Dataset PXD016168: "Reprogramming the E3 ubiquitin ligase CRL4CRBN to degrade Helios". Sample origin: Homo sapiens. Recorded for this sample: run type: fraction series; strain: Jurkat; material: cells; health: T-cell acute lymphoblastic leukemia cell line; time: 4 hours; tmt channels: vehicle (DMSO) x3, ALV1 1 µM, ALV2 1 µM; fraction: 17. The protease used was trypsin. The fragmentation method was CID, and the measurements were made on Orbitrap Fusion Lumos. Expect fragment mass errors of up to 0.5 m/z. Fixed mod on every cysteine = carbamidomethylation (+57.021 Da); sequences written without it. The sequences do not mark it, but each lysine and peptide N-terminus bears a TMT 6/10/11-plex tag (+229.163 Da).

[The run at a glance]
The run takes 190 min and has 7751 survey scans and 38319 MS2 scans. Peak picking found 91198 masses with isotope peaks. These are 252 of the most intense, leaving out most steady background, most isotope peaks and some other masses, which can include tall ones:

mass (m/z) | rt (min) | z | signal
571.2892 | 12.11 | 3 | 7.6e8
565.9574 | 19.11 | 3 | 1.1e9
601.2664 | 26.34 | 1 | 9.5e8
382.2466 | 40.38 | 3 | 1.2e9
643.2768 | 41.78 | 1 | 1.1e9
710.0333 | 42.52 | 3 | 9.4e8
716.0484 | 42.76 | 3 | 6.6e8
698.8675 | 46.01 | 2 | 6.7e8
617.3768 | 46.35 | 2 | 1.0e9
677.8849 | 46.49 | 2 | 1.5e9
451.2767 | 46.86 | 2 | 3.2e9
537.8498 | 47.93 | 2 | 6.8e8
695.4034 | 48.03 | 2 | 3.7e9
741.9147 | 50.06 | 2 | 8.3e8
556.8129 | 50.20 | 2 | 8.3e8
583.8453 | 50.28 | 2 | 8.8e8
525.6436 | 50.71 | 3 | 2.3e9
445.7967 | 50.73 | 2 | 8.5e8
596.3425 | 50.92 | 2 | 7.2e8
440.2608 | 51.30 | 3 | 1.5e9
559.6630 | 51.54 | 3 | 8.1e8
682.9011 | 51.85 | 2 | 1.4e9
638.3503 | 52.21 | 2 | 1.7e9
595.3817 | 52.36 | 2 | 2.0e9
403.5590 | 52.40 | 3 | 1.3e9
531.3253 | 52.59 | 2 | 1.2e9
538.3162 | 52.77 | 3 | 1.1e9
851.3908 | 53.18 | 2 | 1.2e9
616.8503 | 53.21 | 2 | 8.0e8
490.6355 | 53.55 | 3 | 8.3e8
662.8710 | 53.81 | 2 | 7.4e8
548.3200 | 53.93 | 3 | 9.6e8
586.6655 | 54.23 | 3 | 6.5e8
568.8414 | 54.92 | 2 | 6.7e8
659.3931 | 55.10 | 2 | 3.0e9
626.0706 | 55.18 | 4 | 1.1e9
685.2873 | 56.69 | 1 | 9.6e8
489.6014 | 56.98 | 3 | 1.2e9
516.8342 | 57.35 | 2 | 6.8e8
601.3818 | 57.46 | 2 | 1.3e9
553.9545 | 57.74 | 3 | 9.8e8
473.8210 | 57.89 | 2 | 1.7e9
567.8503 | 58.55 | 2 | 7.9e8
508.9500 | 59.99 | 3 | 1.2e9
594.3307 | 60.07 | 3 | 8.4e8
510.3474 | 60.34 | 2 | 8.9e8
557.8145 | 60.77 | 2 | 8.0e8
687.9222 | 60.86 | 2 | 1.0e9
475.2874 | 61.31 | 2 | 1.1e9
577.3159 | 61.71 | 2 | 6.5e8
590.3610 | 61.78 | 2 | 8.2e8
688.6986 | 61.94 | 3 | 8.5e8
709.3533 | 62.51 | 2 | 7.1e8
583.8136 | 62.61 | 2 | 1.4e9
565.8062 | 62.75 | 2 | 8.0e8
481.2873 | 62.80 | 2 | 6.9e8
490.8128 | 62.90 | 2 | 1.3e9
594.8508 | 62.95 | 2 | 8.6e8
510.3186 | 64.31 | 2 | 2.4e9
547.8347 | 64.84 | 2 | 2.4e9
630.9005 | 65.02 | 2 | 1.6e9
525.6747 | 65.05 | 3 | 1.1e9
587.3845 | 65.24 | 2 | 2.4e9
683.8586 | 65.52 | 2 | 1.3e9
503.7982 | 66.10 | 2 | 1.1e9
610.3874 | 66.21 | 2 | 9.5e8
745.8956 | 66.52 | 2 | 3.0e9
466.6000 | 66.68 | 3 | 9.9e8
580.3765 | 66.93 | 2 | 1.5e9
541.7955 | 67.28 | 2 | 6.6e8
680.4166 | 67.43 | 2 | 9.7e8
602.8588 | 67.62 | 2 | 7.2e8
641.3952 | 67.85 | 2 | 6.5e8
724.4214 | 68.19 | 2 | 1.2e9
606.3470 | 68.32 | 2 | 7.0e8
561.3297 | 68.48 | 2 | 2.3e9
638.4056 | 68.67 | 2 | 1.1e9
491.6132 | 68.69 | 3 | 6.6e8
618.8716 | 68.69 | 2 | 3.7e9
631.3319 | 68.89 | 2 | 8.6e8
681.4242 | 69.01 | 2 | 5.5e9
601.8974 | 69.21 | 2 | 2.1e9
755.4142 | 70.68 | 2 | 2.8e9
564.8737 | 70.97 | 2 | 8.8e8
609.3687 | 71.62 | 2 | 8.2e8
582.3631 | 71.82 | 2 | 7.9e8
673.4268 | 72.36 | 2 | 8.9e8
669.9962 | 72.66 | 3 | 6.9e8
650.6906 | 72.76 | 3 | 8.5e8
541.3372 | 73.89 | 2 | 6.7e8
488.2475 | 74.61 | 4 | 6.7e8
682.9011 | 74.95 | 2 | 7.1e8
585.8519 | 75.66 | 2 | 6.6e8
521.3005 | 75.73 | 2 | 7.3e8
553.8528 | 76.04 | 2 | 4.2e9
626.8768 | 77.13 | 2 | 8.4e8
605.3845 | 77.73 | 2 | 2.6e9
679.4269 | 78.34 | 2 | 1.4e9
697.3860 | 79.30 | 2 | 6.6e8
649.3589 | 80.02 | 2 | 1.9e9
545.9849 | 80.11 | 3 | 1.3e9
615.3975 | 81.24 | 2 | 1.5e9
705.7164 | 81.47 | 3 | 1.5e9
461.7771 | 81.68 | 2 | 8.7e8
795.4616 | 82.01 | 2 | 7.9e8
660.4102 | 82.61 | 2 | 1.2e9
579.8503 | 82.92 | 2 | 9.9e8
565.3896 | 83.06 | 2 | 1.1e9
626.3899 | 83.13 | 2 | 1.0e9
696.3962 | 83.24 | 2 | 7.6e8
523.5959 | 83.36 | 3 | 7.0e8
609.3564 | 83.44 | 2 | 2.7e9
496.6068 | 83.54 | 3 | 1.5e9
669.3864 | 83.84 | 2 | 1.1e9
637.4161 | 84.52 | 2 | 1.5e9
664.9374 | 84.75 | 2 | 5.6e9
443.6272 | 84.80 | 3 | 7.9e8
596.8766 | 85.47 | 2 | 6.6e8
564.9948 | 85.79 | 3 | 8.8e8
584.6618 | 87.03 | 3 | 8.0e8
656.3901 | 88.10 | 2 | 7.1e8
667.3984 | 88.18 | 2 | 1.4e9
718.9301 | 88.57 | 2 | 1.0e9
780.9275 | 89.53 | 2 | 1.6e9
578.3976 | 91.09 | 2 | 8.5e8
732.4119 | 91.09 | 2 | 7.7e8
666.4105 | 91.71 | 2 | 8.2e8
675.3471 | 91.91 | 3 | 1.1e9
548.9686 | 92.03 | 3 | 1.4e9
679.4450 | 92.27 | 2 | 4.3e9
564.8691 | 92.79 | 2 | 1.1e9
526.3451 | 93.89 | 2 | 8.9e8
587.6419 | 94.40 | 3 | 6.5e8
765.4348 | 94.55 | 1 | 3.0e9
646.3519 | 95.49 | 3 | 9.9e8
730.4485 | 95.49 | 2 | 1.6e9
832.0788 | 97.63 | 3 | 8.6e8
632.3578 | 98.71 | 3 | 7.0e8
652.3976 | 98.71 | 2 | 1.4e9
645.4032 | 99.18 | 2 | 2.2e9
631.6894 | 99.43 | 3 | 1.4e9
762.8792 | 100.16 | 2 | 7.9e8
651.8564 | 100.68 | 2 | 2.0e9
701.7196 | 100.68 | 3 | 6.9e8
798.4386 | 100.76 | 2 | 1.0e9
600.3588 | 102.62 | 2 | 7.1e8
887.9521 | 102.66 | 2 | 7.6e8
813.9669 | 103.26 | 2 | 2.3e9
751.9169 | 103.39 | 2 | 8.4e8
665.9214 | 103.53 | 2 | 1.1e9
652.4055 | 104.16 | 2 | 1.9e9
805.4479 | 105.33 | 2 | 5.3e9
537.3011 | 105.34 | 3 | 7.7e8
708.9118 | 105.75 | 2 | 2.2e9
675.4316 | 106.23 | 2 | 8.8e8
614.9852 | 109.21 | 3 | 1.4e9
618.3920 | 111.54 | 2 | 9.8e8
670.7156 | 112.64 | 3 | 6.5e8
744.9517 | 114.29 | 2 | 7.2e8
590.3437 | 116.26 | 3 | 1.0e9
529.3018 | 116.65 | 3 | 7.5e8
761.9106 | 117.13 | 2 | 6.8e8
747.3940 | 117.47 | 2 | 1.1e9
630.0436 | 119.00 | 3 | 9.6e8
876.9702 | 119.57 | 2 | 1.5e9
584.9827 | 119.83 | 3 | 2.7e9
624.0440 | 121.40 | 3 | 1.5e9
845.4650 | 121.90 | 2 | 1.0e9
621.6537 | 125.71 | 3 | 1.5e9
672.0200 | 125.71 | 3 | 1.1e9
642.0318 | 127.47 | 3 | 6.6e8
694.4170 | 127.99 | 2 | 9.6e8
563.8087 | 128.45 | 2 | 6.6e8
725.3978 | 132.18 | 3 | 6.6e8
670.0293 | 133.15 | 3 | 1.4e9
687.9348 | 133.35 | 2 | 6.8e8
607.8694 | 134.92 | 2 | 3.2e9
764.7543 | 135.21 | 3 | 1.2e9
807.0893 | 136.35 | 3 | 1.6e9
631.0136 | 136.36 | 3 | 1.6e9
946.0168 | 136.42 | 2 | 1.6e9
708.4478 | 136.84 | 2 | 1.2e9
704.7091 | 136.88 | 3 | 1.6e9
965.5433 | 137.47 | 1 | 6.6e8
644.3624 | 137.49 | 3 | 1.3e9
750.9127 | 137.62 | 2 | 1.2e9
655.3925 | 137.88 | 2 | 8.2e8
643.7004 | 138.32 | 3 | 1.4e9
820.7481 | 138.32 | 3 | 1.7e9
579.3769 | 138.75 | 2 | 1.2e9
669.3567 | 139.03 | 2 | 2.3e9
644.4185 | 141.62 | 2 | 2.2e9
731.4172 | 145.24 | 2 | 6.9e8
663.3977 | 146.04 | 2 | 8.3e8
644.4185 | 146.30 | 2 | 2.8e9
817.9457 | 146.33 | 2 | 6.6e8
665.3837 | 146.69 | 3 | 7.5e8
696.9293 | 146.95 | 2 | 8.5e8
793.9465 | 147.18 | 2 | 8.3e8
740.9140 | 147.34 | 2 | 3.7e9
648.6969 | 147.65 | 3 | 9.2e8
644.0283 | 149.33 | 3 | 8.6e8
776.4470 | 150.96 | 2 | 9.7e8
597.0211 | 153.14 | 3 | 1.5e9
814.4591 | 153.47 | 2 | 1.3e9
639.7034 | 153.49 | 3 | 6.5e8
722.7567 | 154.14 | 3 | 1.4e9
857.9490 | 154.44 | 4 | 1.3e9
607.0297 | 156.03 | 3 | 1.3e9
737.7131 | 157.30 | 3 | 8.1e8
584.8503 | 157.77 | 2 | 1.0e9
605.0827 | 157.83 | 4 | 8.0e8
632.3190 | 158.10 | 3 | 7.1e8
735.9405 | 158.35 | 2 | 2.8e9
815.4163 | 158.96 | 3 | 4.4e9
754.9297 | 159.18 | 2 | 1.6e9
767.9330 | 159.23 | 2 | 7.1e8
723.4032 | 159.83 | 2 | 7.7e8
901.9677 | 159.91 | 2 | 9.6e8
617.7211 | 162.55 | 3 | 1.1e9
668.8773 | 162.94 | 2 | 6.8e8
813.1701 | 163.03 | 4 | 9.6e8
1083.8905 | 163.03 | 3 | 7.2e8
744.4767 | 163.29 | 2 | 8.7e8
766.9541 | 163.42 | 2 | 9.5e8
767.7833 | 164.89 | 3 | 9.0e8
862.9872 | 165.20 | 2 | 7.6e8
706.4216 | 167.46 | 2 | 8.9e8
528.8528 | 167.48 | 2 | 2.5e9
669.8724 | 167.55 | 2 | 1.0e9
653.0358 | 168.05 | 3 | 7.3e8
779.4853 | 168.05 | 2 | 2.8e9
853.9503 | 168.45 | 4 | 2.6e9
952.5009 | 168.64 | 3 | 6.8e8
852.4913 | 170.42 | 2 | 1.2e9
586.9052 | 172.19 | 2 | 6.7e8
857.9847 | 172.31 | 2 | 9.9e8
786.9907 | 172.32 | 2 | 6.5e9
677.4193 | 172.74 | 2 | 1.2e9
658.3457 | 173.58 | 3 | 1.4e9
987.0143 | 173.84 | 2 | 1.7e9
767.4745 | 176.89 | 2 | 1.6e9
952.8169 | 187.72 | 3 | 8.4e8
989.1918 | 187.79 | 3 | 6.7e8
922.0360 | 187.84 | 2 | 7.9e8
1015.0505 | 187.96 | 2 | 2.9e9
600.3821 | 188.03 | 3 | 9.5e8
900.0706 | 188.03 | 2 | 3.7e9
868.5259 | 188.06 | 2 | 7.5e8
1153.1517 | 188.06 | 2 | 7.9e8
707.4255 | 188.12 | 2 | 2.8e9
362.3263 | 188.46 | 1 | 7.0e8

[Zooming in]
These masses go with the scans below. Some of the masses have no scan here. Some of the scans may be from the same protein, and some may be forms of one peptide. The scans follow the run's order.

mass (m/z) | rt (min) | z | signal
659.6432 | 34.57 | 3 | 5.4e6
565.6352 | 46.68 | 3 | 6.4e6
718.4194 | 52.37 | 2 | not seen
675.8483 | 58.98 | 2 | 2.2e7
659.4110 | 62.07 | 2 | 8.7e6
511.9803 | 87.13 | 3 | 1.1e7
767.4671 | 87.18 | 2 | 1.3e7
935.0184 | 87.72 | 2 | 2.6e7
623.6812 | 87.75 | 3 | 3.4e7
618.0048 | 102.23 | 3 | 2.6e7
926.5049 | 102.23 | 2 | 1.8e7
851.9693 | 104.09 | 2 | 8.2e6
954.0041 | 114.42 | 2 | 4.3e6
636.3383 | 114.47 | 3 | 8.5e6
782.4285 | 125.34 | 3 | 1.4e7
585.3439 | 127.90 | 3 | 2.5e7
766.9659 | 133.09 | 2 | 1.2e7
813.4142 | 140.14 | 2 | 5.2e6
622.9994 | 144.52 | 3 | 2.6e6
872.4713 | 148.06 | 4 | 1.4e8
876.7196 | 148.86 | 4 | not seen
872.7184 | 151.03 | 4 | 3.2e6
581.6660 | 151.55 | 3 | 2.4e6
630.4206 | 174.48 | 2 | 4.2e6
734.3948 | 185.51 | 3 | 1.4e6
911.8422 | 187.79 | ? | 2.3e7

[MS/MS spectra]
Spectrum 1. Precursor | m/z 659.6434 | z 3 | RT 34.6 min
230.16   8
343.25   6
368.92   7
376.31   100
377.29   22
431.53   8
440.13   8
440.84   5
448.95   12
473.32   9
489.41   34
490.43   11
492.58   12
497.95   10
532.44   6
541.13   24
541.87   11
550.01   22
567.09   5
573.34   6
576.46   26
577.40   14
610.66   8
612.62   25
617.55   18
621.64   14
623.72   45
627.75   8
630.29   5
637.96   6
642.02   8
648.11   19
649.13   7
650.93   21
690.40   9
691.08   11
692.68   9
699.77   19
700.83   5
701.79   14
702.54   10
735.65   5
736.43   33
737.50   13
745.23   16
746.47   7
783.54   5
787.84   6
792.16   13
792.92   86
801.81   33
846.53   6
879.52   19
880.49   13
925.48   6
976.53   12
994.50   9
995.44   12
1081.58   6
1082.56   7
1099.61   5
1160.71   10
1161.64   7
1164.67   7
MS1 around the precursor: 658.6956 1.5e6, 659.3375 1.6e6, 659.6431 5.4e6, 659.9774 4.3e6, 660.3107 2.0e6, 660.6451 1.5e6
Assigned peaks: y4^2 368.92, y1 376.31, y1 iso1 377.29, y5^2 448.95, y2 489.41, y2 iso1 490.43, y6^2 492.58, b7^2 497.95, b8-H2O^2 532.44, y7^2 550.01, y3 576.46, b9^2 621.64, y4 736.43, y4 iso1 737.50, b12^2 801.81, b6 or y5-NH3 879.52, b7 994.50
Proposed peptides:
* NSM[Oxidation]DSVDSCCSLK | confident, 99%
From: A-kinase anchor protein 1, mitochondrial (AKAP1, Q92667)

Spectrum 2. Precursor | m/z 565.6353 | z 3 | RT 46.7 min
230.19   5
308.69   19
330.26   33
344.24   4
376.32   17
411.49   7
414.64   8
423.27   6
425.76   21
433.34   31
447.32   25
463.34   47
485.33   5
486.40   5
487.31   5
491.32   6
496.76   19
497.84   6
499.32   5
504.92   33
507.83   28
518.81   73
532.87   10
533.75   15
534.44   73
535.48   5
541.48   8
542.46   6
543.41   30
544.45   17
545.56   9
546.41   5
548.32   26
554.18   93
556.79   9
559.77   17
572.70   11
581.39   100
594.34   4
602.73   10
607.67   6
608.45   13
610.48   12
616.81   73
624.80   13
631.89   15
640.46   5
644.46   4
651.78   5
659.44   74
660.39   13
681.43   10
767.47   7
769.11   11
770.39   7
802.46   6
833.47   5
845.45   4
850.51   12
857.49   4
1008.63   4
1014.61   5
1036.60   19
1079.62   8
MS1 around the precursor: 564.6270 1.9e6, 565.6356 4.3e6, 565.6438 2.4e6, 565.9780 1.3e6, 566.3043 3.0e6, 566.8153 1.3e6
Assigned peaks: b3^2 308.69, y4^2 330.26, b4^2 344.24, y1 376.32, y5^2 423.27, b5^2 425.76, y2 433.34, y6^2 504.92, b6^2 518.81, parent-H2O^3 559.77, b8^2 631.89, y4 659.44, b5-NH3 833.47, y5 845.45, b5 850.51, y6 1008.63, b6 1036.60, y7 1079.62
Proposed peptides:
* RDDAYWPEGK | confident, 99%
From: Scaffold attachment factor B2 (SAFB2, Q14151)

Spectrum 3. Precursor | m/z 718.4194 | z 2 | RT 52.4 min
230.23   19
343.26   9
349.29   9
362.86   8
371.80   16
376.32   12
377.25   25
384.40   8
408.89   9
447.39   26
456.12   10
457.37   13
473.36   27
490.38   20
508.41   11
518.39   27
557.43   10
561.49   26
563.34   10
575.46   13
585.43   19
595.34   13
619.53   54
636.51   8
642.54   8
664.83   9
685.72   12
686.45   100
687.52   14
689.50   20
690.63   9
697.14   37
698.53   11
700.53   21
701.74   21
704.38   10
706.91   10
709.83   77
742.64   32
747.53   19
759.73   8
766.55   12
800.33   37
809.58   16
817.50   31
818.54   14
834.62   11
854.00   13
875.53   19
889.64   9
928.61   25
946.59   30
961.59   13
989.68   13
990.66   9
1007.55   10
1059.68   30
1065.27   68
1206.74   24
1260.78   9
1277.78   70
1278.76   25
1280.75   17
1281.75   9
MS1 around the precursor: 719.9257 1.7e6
Assigned peaks: a1 349.29, y1 376.32, b1 377.25, y2-NH3 473.36, y2 490.38, y3 561.49, y4 689.50, y4 iso1 690.63, parent-H2O^2 709.83, b4 747.53, y5 818.54, b5 875.53, b6-H2O 928.61, b6 946.59, y7 1059.68
Proposed peptides:
* FQLEQANK | leaning, 80%
From: Centrosomal protein of 290 kDa (CEP290, O15078), if the peptide is right

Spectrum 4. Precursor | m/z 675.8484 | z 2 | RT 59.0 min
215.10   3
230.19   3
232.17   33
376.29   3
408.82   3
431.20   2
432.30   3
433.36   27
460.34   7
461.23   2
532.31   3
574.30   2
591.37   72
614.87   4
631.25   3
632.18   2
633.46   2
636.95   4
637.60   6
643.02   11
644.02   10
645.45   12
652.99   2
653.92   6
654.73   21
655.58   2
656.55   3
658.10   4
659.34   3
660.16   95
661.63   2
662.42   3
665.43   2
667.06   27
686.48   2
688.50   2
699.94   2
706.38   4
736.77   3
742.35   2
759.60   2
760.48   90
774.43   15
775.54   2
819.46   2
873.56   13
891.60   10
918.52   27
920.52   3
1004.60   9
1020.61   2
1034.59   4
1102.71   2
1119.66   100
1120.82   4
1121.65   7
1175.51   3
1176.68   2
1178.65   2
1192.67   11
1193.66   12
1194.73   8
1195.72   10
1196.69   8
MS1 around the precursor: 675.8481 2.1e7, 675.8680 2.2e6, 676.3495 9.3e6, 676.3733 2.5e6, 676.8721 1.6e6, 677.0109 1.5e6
Assigned peaks: y2-NH3 215.10, y2 232.17, b2 431.20, y4-H2O 460.34, b3 532.31, y5-NH3 574.30, y5 591.37, b4 645.45, parent-H2O^2 667.06, y6 706.38, b5 760.48, y7 819.46, b6 873.56, y8 920.52, b7 1004.60, y9 1034.59, b8 1119.66, b8 iso1 1120.82, b9 1176.68
Proposed peptides:
* SNTLDIMDGR | confident, 99%
From: Protein furry homolog-like (FRYL, O94915)

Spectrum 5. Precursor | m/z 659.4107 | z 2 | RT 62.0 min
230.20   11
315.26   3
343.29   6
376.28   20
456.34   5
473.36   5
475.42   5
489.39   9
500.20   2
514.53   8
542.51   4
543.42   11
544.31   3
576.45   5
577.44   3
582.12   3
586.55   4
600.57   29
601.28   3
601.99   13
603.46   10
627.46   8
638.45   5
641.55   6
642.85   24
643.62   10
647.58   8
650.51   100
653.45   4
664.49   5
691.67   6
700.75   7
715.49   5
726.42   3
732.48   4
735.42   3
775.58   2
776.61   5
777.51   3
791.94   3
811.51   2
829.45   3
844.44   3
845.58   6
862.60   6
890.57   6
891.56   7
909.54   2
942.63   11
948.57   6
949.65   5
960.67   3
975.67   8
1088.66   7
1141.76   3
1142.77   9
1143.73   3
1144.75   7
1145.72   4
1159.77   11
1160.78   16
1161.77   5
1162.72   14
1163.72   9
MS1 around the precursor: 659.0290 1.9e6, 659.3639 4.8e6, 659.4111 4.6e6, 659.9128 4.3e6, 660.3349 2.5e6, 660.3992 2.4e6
Assigned peaks: a1 315.26, b1 343.29, y1 376.28, b2 456.34, y2 475.42, b3 543.42, b3 iso1 544.31, y3 603.46, parent-H2O^2 650.51, b5 715.49, y5 775.58, y6-H2O 844.44, y6-NH3 845.58, y6 862.60, b7 942.63, y7 975.67
Proposed peptides:
* ILSDGQVK | fairly confident, 95%
From: Rho GTPase-activating protein 11A (ARHGAP11A, Q6P4F7)

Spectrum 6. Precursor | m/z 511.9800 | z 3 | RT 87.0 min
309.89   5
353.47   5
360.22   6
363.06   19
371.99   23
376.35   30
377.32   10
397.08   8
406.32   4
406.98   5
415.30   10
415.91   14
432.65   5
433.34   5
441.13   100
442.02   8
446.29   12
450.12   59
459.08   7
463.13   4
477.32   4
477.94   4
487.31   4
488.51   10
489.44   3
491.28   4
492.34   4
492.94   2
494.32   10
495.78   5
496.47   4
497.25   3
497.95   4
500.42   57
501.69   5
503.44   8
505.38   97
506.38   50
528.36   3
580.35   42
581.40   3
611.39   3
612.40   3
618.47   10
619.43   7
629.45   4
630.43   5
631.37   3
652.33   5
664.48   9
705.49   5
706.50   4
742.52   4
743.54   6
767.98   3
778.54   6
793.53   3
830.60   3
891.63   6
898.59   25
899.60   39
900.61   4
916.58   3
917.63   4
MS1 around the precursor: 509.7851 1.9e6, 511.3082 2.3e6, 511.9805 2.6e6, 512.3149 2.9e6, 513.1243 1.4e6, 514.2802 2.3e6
Assigned peaks: b6-H2O^2 363.06, b6^2 371.99, y1 376.35, y1 iso1 377.32, y5^2 397.08, b7^2 415.30, b8-H2O^2 450.12, y2 505.38, b4 528.36, y3 618.47, b5 629.45, y4 705.49, b6 742.52, b8-H2O 898.59, b8 916.58
Proposed peptides:
* AAGVTISSIEK | confident, 99%
From: Pyrroline-5-carboxylate reductase 1, mitochondrial (PYCR1, P32322)

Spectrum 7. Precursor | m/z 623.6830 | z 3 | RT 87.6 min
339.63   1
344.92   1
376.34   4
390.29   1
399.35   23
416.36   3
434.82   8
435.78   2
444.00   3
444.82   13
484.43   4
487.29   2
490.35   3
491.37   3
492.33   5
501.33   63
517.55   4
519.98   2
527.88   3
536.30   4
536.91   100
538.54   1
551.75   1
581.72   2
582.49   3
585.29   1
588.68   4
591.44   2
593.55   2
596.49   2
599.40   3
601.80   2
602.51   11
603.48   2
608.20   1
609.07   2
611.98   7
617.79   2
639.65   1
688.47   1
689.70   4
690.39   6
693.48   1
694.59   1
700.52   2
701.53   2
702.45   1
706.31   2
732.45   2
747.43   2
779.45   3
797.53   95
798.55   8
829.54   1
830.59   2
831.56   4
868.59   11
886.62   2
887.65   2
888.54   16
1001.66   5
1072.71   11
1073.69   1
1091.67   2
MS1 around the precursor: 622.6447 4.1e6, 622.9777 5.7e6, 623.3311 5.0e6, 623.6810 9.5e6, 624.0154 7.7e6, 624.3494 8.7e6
Assigned peaks: y7^2 399.35, y8^2 434.82, b7^2 444.82, y4 484.43, y9^2 491.37, b8-H2O^2 492.33, b8^2 501.33, b9-H2O^2 527.88, b9^2 536.91, y5-NH3 582.49, y5 599.40, y6 700.52, y7-H2O 779.45, y7 797.53, y7 iso1 798.55, b6 831.56, y8 868.59, b7 888.54, b8 1001.66, b9 1072.71, b9 iso1 1073.69
Proposed peptides:
* QTSGEVGLAPTDPVLR | confident, 99%
From: E3 ubiquitin-protein ligase RNF169 (RNF169, Q8NCN4)

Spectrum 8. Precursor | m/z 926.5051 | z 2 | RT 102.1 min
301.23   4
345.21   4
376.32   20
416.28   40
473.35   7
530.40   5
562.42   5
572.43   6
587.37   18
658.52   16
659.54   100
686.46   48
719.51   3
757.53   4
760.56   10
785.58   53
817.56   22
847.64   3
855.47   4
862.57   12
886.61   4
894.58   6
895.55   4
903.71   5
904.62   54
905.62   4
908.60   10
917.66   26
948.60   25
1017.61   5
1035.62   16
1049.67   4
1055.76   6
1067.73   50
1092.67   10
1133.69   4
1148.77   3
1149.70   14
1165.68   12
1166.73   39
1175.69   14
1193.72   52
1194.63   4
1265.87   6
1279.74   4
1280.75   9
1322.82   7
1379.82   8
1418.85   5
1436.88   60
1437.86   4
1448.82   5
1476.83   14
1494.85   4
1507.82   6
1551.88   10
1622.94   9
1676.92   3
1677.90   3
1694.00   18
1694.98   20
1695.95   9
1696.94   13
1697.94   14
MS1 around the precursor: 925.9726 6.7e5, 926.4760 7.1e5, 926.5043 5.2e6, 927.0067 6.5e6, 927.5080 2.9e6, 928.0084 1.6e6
Assigned peaks: b1 301.23, y1 376.32, b2 416.28, b3 473.35, b4 530.40, y2 562.42, b5 587.37, a6 658.52, y3 659.54, b6 686.46, a7 757.53, y4 760.56, b7 785.58, y5 817.56, y6-H2O 886.61, y6 904.62, y6 iso1 905.62, parent-H2O^2 917.66, b8 948.60, b9-H2O 1017.61, b9 1035.62, y7-H2O 1049.67, y7 1067.73, b10 1092.67, y8-H2O 1148.77, y8-NH3 1149.70, a11 1165.68, y8 1166.73, b11-H2O 1175.69, b11 1193.72, b11 iso1 1194.63, y9 1265.87, y10 1322.82, y11 1379.82, y12-H2O 1418.85, y12 1436.88, y12 iso1 1437.86, a13 1448.82, b13 1476.83, y13 1551.88
Proposed peptides:
* ADGGGVVYSGTPWK | confident, 99%
From: Terminal nucleotidyltransferase 4B (TENT4B, Q8NDF8)

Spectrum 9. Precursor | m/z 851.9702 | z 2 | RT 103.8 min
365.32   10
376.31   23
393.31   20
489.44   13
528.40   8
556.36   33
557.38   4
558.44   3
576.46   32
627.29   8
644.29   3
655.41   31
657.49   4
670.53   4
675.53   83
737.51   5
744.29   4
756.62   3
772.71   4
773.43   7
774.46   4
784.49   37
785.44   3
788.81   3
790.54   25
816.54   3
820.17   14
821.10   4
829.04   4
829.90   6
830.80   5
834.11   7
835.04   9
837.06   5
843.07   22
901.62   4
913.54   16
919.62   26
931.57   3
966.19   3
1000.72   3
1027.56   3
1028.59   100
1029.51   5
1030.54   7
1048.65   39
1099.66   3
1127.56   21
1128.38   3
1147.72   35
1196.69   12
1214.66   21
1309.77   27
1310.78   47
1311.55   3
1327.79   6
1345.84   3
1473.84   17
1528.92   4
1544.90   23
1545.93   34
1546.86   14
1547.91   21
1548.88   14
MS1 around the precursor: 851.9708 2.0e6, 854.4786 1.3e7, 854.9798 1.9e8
Assigned peaks: a1 365.32, y1 376.31, b1 393.31, y2 489.44, a2 528.40, b2 556.36, b2 iso1 557.38, y3 576.46, b3 655.41, y4-H2O 657.49, y4 675.53, a4 756.62, y5-NH3 773.43, y5-NH3 iso1 774.46, b4 784.49, b4 iso1 785.44, y5 790.54, parent-H2O^2 843.07, y6-H2O 901.62, b5 913.54, y6 919.62, b6 1028.59, b6 iso1 1029.51, y7-H2O 1030.54, y7 1048.65, a7 1099.66, b7 1127.56, b7 iso1 1128.38, y8 1147.72, b8-H2O 1196.69, b8 1214.66, b9-H2O 1309.77, y9 1310.78, b9 1327.79
Proposed peptides:
* YYVEEDVSIK | confident, 99%
From: Zinc finger and BTB domain-containing protein 1 (ZBTB1, Q9Y2K1)

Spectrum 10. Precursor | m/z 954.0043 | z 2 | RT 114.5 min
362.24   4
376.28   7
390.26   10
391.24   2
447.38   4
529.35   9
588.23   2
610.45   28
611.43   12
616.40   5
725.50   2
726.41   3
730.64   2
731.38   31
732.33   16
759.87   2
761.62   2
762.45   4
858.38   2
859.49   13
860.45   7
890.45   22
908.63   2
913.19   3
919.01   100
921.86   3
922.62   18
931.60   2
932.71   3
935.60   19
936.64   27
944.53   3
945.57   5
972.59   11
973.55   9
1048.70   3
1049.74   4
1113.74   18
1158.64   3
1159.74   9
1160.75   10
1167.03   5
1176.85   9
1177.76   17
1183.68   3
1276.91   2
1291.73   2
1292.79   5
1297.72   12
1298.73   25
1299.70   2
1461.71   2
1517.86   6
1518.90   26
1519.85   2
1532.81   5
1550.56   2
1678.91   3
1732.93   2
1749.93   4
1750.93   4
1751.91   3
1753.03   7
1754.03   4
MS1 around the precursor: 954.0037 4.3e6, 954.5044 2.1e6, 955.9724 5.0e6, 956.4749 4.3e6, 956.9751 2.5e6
Assigned peaks: a1 362.24, y1 376.28, b1 390.26, b1 iso1 391.24, y2 447.38, y3 610.45, y3 iso1 611.43, b3 616.40, y4 725.50, b4 731.38, b4 iso1 732.33, b5 859.49, b5 iso1 860.45, y6 935.60, a6 944.53, b6 972.59, y7 1048.70, y8-NH3 1159.74, y8 1176.85, y9 1291.73, b9 1297.72, y11 1517.86
Proposed peptides:
* CPEDQLPLDYAK | confident, 99%
From: TNF receptor-associated factor 4 (TRAF4, Q9BUZ4)

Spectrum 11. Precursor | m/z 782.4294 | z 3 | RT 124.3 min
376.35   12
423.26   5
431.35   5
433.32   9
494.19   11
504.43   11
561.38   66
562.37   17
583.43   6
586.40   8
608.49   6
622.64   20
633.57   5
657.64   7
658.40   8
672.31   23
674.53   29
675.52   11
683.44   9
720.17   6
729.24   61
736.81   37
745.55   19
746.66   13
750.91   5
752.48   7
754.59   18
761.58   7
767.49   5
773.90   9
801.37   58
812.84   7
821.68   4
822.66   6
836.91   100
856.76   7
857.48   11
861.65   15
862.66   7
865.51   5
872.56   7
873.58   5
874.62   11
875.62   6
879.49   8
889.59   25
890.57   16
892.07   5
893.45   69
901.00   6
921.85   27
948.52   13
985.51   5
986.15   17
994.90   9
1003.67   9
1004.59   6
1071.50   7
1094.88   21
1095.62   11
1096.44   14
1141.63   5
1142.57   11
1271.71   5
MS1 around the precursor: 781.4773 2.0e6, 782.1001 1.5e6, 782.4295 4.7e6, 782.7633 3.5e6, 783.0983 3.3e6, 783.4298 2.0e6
Assigned peaks: y1 376.35, b7^2 494.19, y2 504.43, y3 561.38, y3 iso1 562.37, b9^2 622.64, y4 674.53, y11^2 729.24, b11^2 736.81, y5 745.55, b12^2 801.37, b13^2 836.91, y6-NH3 857.48, b6-NH3 872.56, b6-NH3 iso1 873.58, y6 874.62, y6 iso1 875.62, b6 889.59, b6 iso1 890.57, b14^2 893.45, b15^2 921.85, y7 1003.67, y7 iso1 1004.59
Proposed peptides:
* GRPYSVPPCVEEALGQK | confident, 99%
From: Condensin-2 complex subunit H2 (NCAPH2, Q6IBW4)

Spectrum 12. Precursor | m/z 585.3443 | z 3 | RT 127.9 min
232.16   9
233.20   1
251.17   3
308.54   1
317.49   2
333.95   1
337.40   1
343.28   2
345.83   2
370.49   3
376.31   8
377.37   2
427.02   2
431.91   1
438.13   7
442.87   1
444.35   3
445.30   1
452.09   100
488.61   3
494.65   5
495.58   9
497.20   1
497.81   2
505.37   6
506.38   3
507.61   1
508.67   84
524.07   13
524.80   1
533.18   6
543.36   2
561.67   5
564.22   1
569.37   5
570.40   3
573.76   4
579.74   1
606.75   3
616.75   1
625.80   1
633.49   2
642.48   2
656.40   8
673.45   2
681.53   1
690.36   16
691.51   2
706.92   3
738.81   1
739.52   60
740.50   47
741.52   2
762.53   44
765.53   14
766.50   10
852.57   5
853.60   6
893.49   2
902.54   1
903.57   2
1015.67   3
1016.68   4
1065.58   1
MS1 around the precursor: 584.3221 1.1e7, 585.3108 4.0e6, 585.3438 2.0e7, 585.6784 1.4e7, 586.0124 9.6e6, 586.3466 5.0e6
Assigned peaks: y2 232.16, y7^2 370.49, y4 444.35, b6^2 452.09, y9^2 495.58, b7^2 508.67, y5 543.36, b3 569.37, y7 739.52, b5 765.53, y8 852.57, b7 1015.67
Proposed peptides:
* IPEPVHLPVVPDGR | confident, 99%
From: ABI gene family member 3 (ABI3, Q9P2A4)

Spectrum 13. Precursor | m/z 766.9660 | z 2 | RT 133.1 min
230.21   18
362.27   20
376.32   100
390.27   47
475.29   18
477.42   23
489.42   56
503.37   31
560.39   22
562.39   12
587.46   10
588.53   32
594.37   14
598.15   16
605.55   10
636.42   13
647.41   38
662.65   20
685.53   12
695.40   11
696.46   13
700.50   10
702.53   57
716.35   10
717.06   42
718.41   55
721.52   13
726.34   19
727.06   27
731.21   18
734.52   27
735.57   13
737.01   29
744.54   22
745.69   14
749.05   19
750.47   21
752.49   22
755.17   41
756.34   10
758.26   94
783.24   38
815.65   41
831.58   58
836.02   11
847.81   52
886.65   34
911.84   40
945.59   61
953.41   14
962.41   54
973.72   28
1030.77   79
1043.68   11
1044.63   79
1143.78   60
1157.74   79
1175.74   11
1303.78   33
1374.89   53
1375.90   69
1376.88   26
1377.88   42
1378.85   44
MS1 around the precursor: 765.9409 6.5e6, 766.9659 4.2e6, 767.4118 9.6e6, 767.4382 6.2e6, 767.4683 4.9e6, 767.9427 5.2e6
Assigned peaks: a1 362.27, y1 376.32, b1 390.27, a2 475.29, y2 489.42, b2 503.37, b3 560.39, y3 588.53, b4 647.41, y4-NH3 685.53, b5-H2O 700.50, y4 702.53, b5 718.41, parent-H2O^2 758.26, y5 815.65, b6 831.58, y6 886.65, b7 945.59, y7 973.72, y8 1030.77, b8 1044.63, y9 1143.78, b9 1157.74
Proposed peptides:
* CLGSALNVIK | confident, 99%
From: Synergin gamma (SYNRG, Q9UMZ2)

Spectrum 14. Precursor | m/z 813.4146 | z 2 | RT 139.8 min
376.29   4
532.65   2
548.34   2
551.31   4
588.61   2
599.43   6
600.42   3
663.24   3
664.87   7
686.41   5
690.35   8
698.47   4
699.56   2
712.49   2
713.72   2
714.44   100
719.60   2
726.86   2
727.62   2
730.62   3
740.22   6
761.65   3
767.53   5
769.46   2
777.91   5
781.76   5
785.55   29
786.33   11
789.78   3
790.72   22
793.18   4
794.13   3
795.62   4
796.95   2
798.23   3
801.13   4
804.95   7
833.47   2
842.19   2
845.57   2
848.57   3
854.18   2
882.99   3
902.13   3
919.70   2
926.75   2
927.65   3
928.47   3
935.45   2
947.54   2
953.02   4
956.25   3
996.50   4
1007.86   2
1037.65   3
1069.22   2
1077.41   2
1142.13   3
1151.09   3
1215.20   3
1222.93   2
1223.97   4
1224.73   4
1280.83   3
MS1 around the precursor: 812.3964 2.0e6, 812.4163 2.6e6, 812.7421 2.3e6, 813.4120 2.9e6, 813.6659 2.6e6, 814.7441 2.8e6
Assigned peaks: -
Proposed peptides: unassigned

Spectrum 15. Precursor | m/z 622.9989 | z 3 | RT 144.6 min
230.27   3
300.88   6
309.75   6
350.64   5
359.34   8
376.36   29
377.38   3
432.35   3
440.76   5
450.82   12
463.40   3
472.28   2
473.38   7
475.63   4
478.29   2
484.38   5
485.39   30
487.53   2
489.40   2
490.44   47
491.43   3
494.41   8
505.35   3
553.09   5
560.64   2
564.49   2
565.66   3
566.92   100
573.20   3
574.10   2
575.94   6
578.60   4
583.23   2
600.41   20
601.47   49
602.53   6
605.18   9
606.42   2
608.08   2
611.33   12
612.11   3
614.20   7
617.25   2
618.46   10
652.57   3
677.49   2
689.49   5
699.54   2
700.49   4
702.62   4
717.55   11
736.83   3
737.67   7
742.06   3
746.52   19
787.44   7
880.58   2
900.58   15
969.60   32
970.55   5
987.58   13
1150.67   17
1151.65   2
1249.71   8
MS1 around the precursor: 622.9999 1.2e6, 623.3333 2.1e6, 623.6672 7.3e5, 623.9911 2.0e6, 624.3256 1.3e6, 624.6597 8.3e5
Assigned peaks: -
Proposed peptides: unknown

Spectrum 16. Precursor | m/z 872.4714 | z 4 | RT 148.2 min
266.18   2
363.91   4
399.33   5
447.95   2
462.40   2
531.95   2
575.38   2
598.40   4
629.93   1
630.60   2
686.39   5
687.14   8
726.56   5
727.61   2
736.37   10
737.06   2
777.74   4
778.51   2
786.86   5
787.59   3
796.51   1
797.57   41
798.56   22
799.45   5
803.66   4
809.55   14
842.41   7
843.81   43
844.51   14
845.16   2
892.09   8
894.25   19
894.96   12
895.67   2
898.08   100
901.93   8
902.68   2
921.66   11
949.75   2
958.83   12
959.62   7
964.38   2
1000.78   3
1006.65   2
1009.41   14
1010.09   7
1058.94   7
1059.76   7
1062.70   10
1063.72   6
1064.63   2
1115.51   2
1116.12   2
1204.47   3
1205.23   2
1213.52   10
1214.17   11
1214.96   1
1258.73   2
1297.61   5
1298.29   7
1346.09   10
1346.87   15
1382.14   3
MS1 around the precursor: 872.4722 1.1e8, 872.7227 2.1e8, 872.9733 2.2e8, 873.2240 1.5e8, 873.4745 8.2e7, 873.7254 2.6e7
Assigned peaks: b4 598.40, b5 726.56, b5 iso1 727.61, b13^2 736.37, b6 797.57, y23^3 809.55, y16^2 843.81, y17^2 894.25, b16^2 901.93, y18^2 958.83, y19^2 1009.41, y20^2 1058.94, y10 1059.76, b9 1062.70, b9 iso1 1063.72, y23^2 1213.52, y26^2 1346.09
Proposed peptides:
* TAPVQAPPAPVIVTETPEPAMTSGVYRPPGAR | fairly confident, 90%
From: Protein CDV3 homolog (CDV3, Q9UKY7)

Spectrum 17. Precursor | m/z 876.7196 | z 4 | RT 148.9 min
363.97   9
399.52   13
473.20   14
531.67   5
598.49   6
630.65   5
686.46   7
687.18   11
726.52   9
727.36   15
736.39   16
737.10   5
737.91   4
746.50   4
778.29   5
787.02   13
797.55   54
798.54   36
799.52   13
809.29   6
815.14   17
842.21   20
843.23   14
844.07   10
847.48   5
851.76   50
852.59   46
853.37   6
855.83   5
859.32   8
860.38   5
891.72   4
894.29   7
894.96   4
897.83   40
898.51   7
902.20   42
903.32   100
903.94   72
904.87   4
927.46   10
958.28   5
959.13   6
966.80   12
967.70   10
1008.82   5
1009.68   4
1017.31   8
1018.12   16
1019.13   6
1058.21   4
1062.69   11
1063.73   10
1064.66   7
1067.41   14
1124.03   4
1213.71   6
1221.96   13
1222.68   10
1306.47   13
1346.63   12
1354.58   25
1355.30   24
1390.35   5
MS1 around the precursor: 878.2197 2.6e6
Assigned peaks: b5^2 363.97, b4 598.49, b5 726.52, b6 797.55, y16^2 851.76, y8-NH3 898.51, y17^2 902.20, y18^2 966.80, y19^2 1017.31, b9 1062.69, b22-H2O^2 1213.71, b22^2 1222.68
Proposed peptides:
* TAPVQAPPAPVIVTETPEPAM[Oxidation]TSGVYRPPGAR as its M+1 isotope | leaning, 80%
From: Protein CDV3 homolog (CDV3, Q9UKY7), if the peptide is right

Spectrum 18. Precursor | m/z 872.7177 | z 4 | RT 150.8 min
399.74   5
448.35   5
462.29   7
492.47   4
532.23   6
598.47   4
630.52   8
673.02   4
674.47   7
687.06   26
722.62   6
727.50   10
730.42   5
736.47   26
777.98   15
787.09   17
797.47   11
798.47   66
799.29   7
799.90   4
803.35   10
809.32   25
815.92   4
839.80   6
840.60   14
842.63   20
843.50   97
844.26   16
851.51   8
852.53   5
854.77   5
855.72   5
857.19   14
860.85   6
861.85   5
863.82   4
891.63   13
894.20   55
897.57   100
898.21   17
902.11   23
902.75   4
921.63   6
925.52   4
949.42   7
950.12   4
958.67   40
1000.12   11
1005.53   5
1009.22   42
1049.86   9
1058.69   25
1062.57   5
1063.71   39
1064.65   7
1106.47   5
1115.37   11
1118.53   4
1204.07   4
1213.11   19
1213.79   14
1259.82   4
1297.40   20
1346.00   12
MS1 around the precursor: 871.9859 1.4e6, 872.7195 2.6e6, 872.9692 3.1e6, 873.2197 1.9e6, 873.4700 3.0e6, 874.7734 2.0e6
Compared with scan 16, the neutral mass is about 0.99 Da heavier. The peaks in common include that scan's y16^2, y17^2, y18^2, y19^2, y20^2, y23^2, y23^3 and y26^2.
Assigned peaks: b4 598.47, b11^2 630.52, b12^2 687.06, b5 727.50, y14^2 730.42, b13^2 736.47, b14^2 787.09, b6 798.47, b6 iso1 799.29, y23^3 809.32, y16^2 843.50, b15^2 851.51, y17^2 894.20, y26^3 or y8-H2O 897.57, b16^2 902.11, y18^2 958.67, y19-H2O^2 1000.12, y19^2 1009.22, y20^2 1058.69, b19^2 or b9 1063.71, y21^2 1115.37, y23^2 1213.11, b11 1259.82, y25^2 1297.40, y26^2 1346.00
Proposed peptides:
* TAPVQ[Deamidated]APPAPVIVTETPEPAMTSGVYRPPGAR | fairly confident, 90%
From: Protein CDV3 homolog (CDV3, Q9UKY7)

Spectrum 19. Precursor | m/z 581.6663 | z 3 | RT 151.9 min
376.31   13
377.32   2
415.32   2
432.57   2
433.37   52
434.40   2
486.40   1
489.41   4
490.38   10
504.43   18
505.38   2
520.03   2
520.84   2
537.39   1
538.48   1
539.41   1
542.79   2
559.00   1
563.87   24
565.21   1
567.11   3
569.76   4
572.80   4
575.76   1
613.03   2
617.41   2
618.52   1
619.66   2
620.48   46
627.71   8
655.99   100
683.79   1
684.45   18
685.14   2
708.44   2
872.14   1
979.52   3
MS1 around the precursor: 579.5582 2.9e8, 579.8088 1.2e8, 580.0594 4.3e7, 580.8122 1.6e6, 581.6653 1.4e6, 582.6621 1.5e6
Assigned peaks: y1 376.31, y1 iso1 377.32, y2 433.37, y2 iso1 434.40, b7^2 490.38, y3 504.43, y3 iso1 505.38, b8^2 563.87, y4 617.41, y4 iso1 618.52, b9^2 620.48, b10^2 655.99, b11^2 684.45, b7 979.52
Proposed peptides:
* NNSYSLAFLAGK | confident, 99%
From: E3 ubiquitin-protein ligase RNF169 (RNF169, Q8NCN4)

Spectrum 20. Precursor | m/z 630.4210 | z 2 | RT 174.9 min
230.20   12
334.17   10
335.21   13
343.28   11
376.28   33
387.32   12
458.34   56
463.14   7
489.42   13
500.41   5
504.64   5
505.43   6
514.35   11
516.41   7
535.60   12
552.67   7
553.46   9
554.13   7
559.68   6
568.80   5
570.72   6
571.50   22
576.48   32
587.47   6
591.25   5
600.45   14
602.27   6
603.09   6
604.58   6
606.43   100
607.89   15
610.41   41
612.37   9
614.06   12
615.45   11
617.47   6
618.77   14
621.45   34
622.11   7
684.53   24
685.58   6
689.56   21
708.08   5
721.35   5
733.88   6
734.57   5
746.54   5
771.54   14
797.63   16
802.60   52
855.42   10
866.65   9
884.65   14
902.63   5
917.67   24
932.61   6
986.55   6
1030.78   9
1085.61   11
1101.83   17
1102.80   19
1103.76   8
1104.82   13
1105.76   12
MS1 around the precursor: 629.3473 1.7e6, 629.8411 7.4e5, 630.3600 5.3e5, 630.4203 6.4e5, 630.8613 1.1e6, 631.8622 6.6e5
Assigned peaks: b1 343.28, y1 376.28, b2 458.34, y2 489.42, b3-H2O 553.46, b3 571.50, y3 576.48, parent-H2O^2 621.45, b4 684.53, b4 iso1 685.58, y4 689.56, b5 771.54, y5 802.60, b6-H2O 866.65, b6 884.65, y6 917.67
Proposed peptides:
* LDLLSLK | fairly confident, 95%
From: Centrosomal protein of 290 kDa (CEP290, O15078) (or a close relative)

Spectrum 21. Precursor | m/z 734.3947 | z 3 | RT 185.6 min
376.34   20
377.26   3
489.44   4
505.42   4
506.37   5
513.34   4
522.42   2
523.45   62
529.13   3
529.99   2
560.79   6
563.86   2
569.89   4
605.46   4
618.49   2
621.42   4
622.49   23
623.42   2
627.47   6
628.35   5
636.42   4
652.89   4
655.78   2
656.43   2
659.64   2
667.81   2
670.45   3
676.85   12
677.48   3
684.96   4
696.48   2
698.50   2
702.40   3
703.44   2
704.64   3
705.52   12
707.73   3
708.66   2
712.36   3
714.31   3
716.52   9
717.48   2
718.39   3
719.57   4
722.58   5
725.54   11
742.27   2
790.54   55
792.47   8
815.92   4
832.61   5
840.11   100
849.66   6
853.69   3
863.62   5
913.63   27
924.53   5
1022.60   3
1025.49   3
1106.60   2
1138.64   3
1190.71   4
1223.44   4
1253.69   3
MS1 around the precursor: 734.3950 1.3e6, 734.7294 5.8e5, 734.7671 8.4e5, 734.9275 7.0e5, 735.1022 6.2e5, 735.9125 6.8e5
Assigned peaks: y1 376.34, y1 iso1 377.26, y2-H2O 505.42, y2-NH3 506.37, y2 523.45, b8^2 569.89, y3-NH3 605.46, y3 622.49, y3 iso1 623.42, b10^2 676.85, b11^2 705.52, b13^2 790.54, y5 792.47, y6-NH3 832.61, b14^2 840.11, y6 849.66, b15^2 913.63, b6 924.53, b7 1025.49, b8 1138.64, b9 1253.69
Proposed peptides:
* GQYCDATLDVGGLVFK | confident, 99%
From: Zinc finger and BTB domain-containing protein 48 (ZBTB48, P10074)

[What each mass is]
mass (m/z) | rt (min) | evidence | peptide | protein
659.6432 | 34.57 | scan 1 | NSM[Oxidation]DSVDSCCSLK | AKAP1
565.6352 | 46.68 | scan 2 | RDDAYWPEGK | SAFB2
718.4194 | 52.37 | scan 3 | FQLEQANK (uncertain) | CEP290, if the peptide is right
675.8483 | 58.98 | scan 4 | SNTLDIMDGR | FRYL
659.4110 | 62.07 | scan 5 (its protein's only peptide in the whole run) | ILSDGQVK | ARHGAP11A (rests on one peptide)
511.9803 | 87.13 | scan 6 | AAGVTISSIEK | PYCR1
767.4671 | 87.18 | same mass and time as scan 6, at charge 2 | AAGVTISSIEK | PYCR1
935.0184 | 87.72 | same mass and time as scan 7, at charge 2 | QTSGEVGLAPTDPVLR | RNF169
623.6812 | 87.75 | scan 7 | QTSGEVGLAPTDPVLR | RNF169
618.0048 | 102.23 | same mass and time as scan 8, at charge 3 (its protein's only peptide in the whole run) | ADGGGVVYSGTPWK | TENT4B (rests on one peptide)
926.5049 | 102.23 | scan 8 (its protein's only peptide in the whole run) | ADGGGVVYSGTPWK | TENT4B (rests on one peptide)
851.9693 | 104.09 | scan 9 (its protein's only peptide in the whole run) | YYVEEDVSIK | ZBTB1 (rests on one peptide)
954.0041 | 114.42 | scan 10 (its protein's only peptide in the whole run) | CPEDQLPLDYAK | TRAF4 (rests on one peptide)
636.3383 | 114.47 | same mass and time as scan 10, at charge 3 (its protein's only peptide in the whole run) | CPEDQLPLDYAK | TRAF4 (rests on one peptide)
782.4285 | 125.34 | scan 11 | GRPYSVPPCVEEALGQK | NCAPH2
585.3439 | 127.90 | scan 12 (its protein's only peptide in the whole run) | IPEPVHLPVVPDGR | ABI3 (rests on one peptide)
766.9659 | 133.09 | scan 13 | CLGSALNVIK | SYNRG
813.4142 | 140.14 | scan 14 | unknown | -
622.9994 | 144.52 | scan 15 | unknown | -
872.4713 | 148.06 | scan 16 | TAPVQAPPAPVIVTETPEPAMTSGVYRPPGAR | CDV3
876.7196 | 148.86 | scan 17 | TAPVQAPPAPVIVTETPEPAM[Oxidation]TSGVYRPPGAR as its M+1 isotope (uncertain) | CDV3, if the peptide is right
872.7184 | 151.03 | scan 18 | TAPVQ[Deamidated]APPAPVIVTETPEPAMTSGVYRPPGAR | CDV3
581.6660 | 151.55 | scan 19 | NNSYSLAFLAGK | RNF169
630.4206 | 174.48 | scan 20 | LDLLSLK | CEP290 (or a close relative)
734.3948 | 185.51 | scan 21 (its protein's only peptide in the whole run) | GQYCDATLDVGGLVFK | ZBTB48 (rests on one peptide)
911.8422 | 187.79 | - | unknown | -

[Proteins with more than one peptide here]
- Scans 7 and 19: 2 peptides of E3 ubiquitin-protein ligase RNF169 (RNF169, Q8NCN4). These scans cover residues 271-282 and 642-657 of its 708 residues.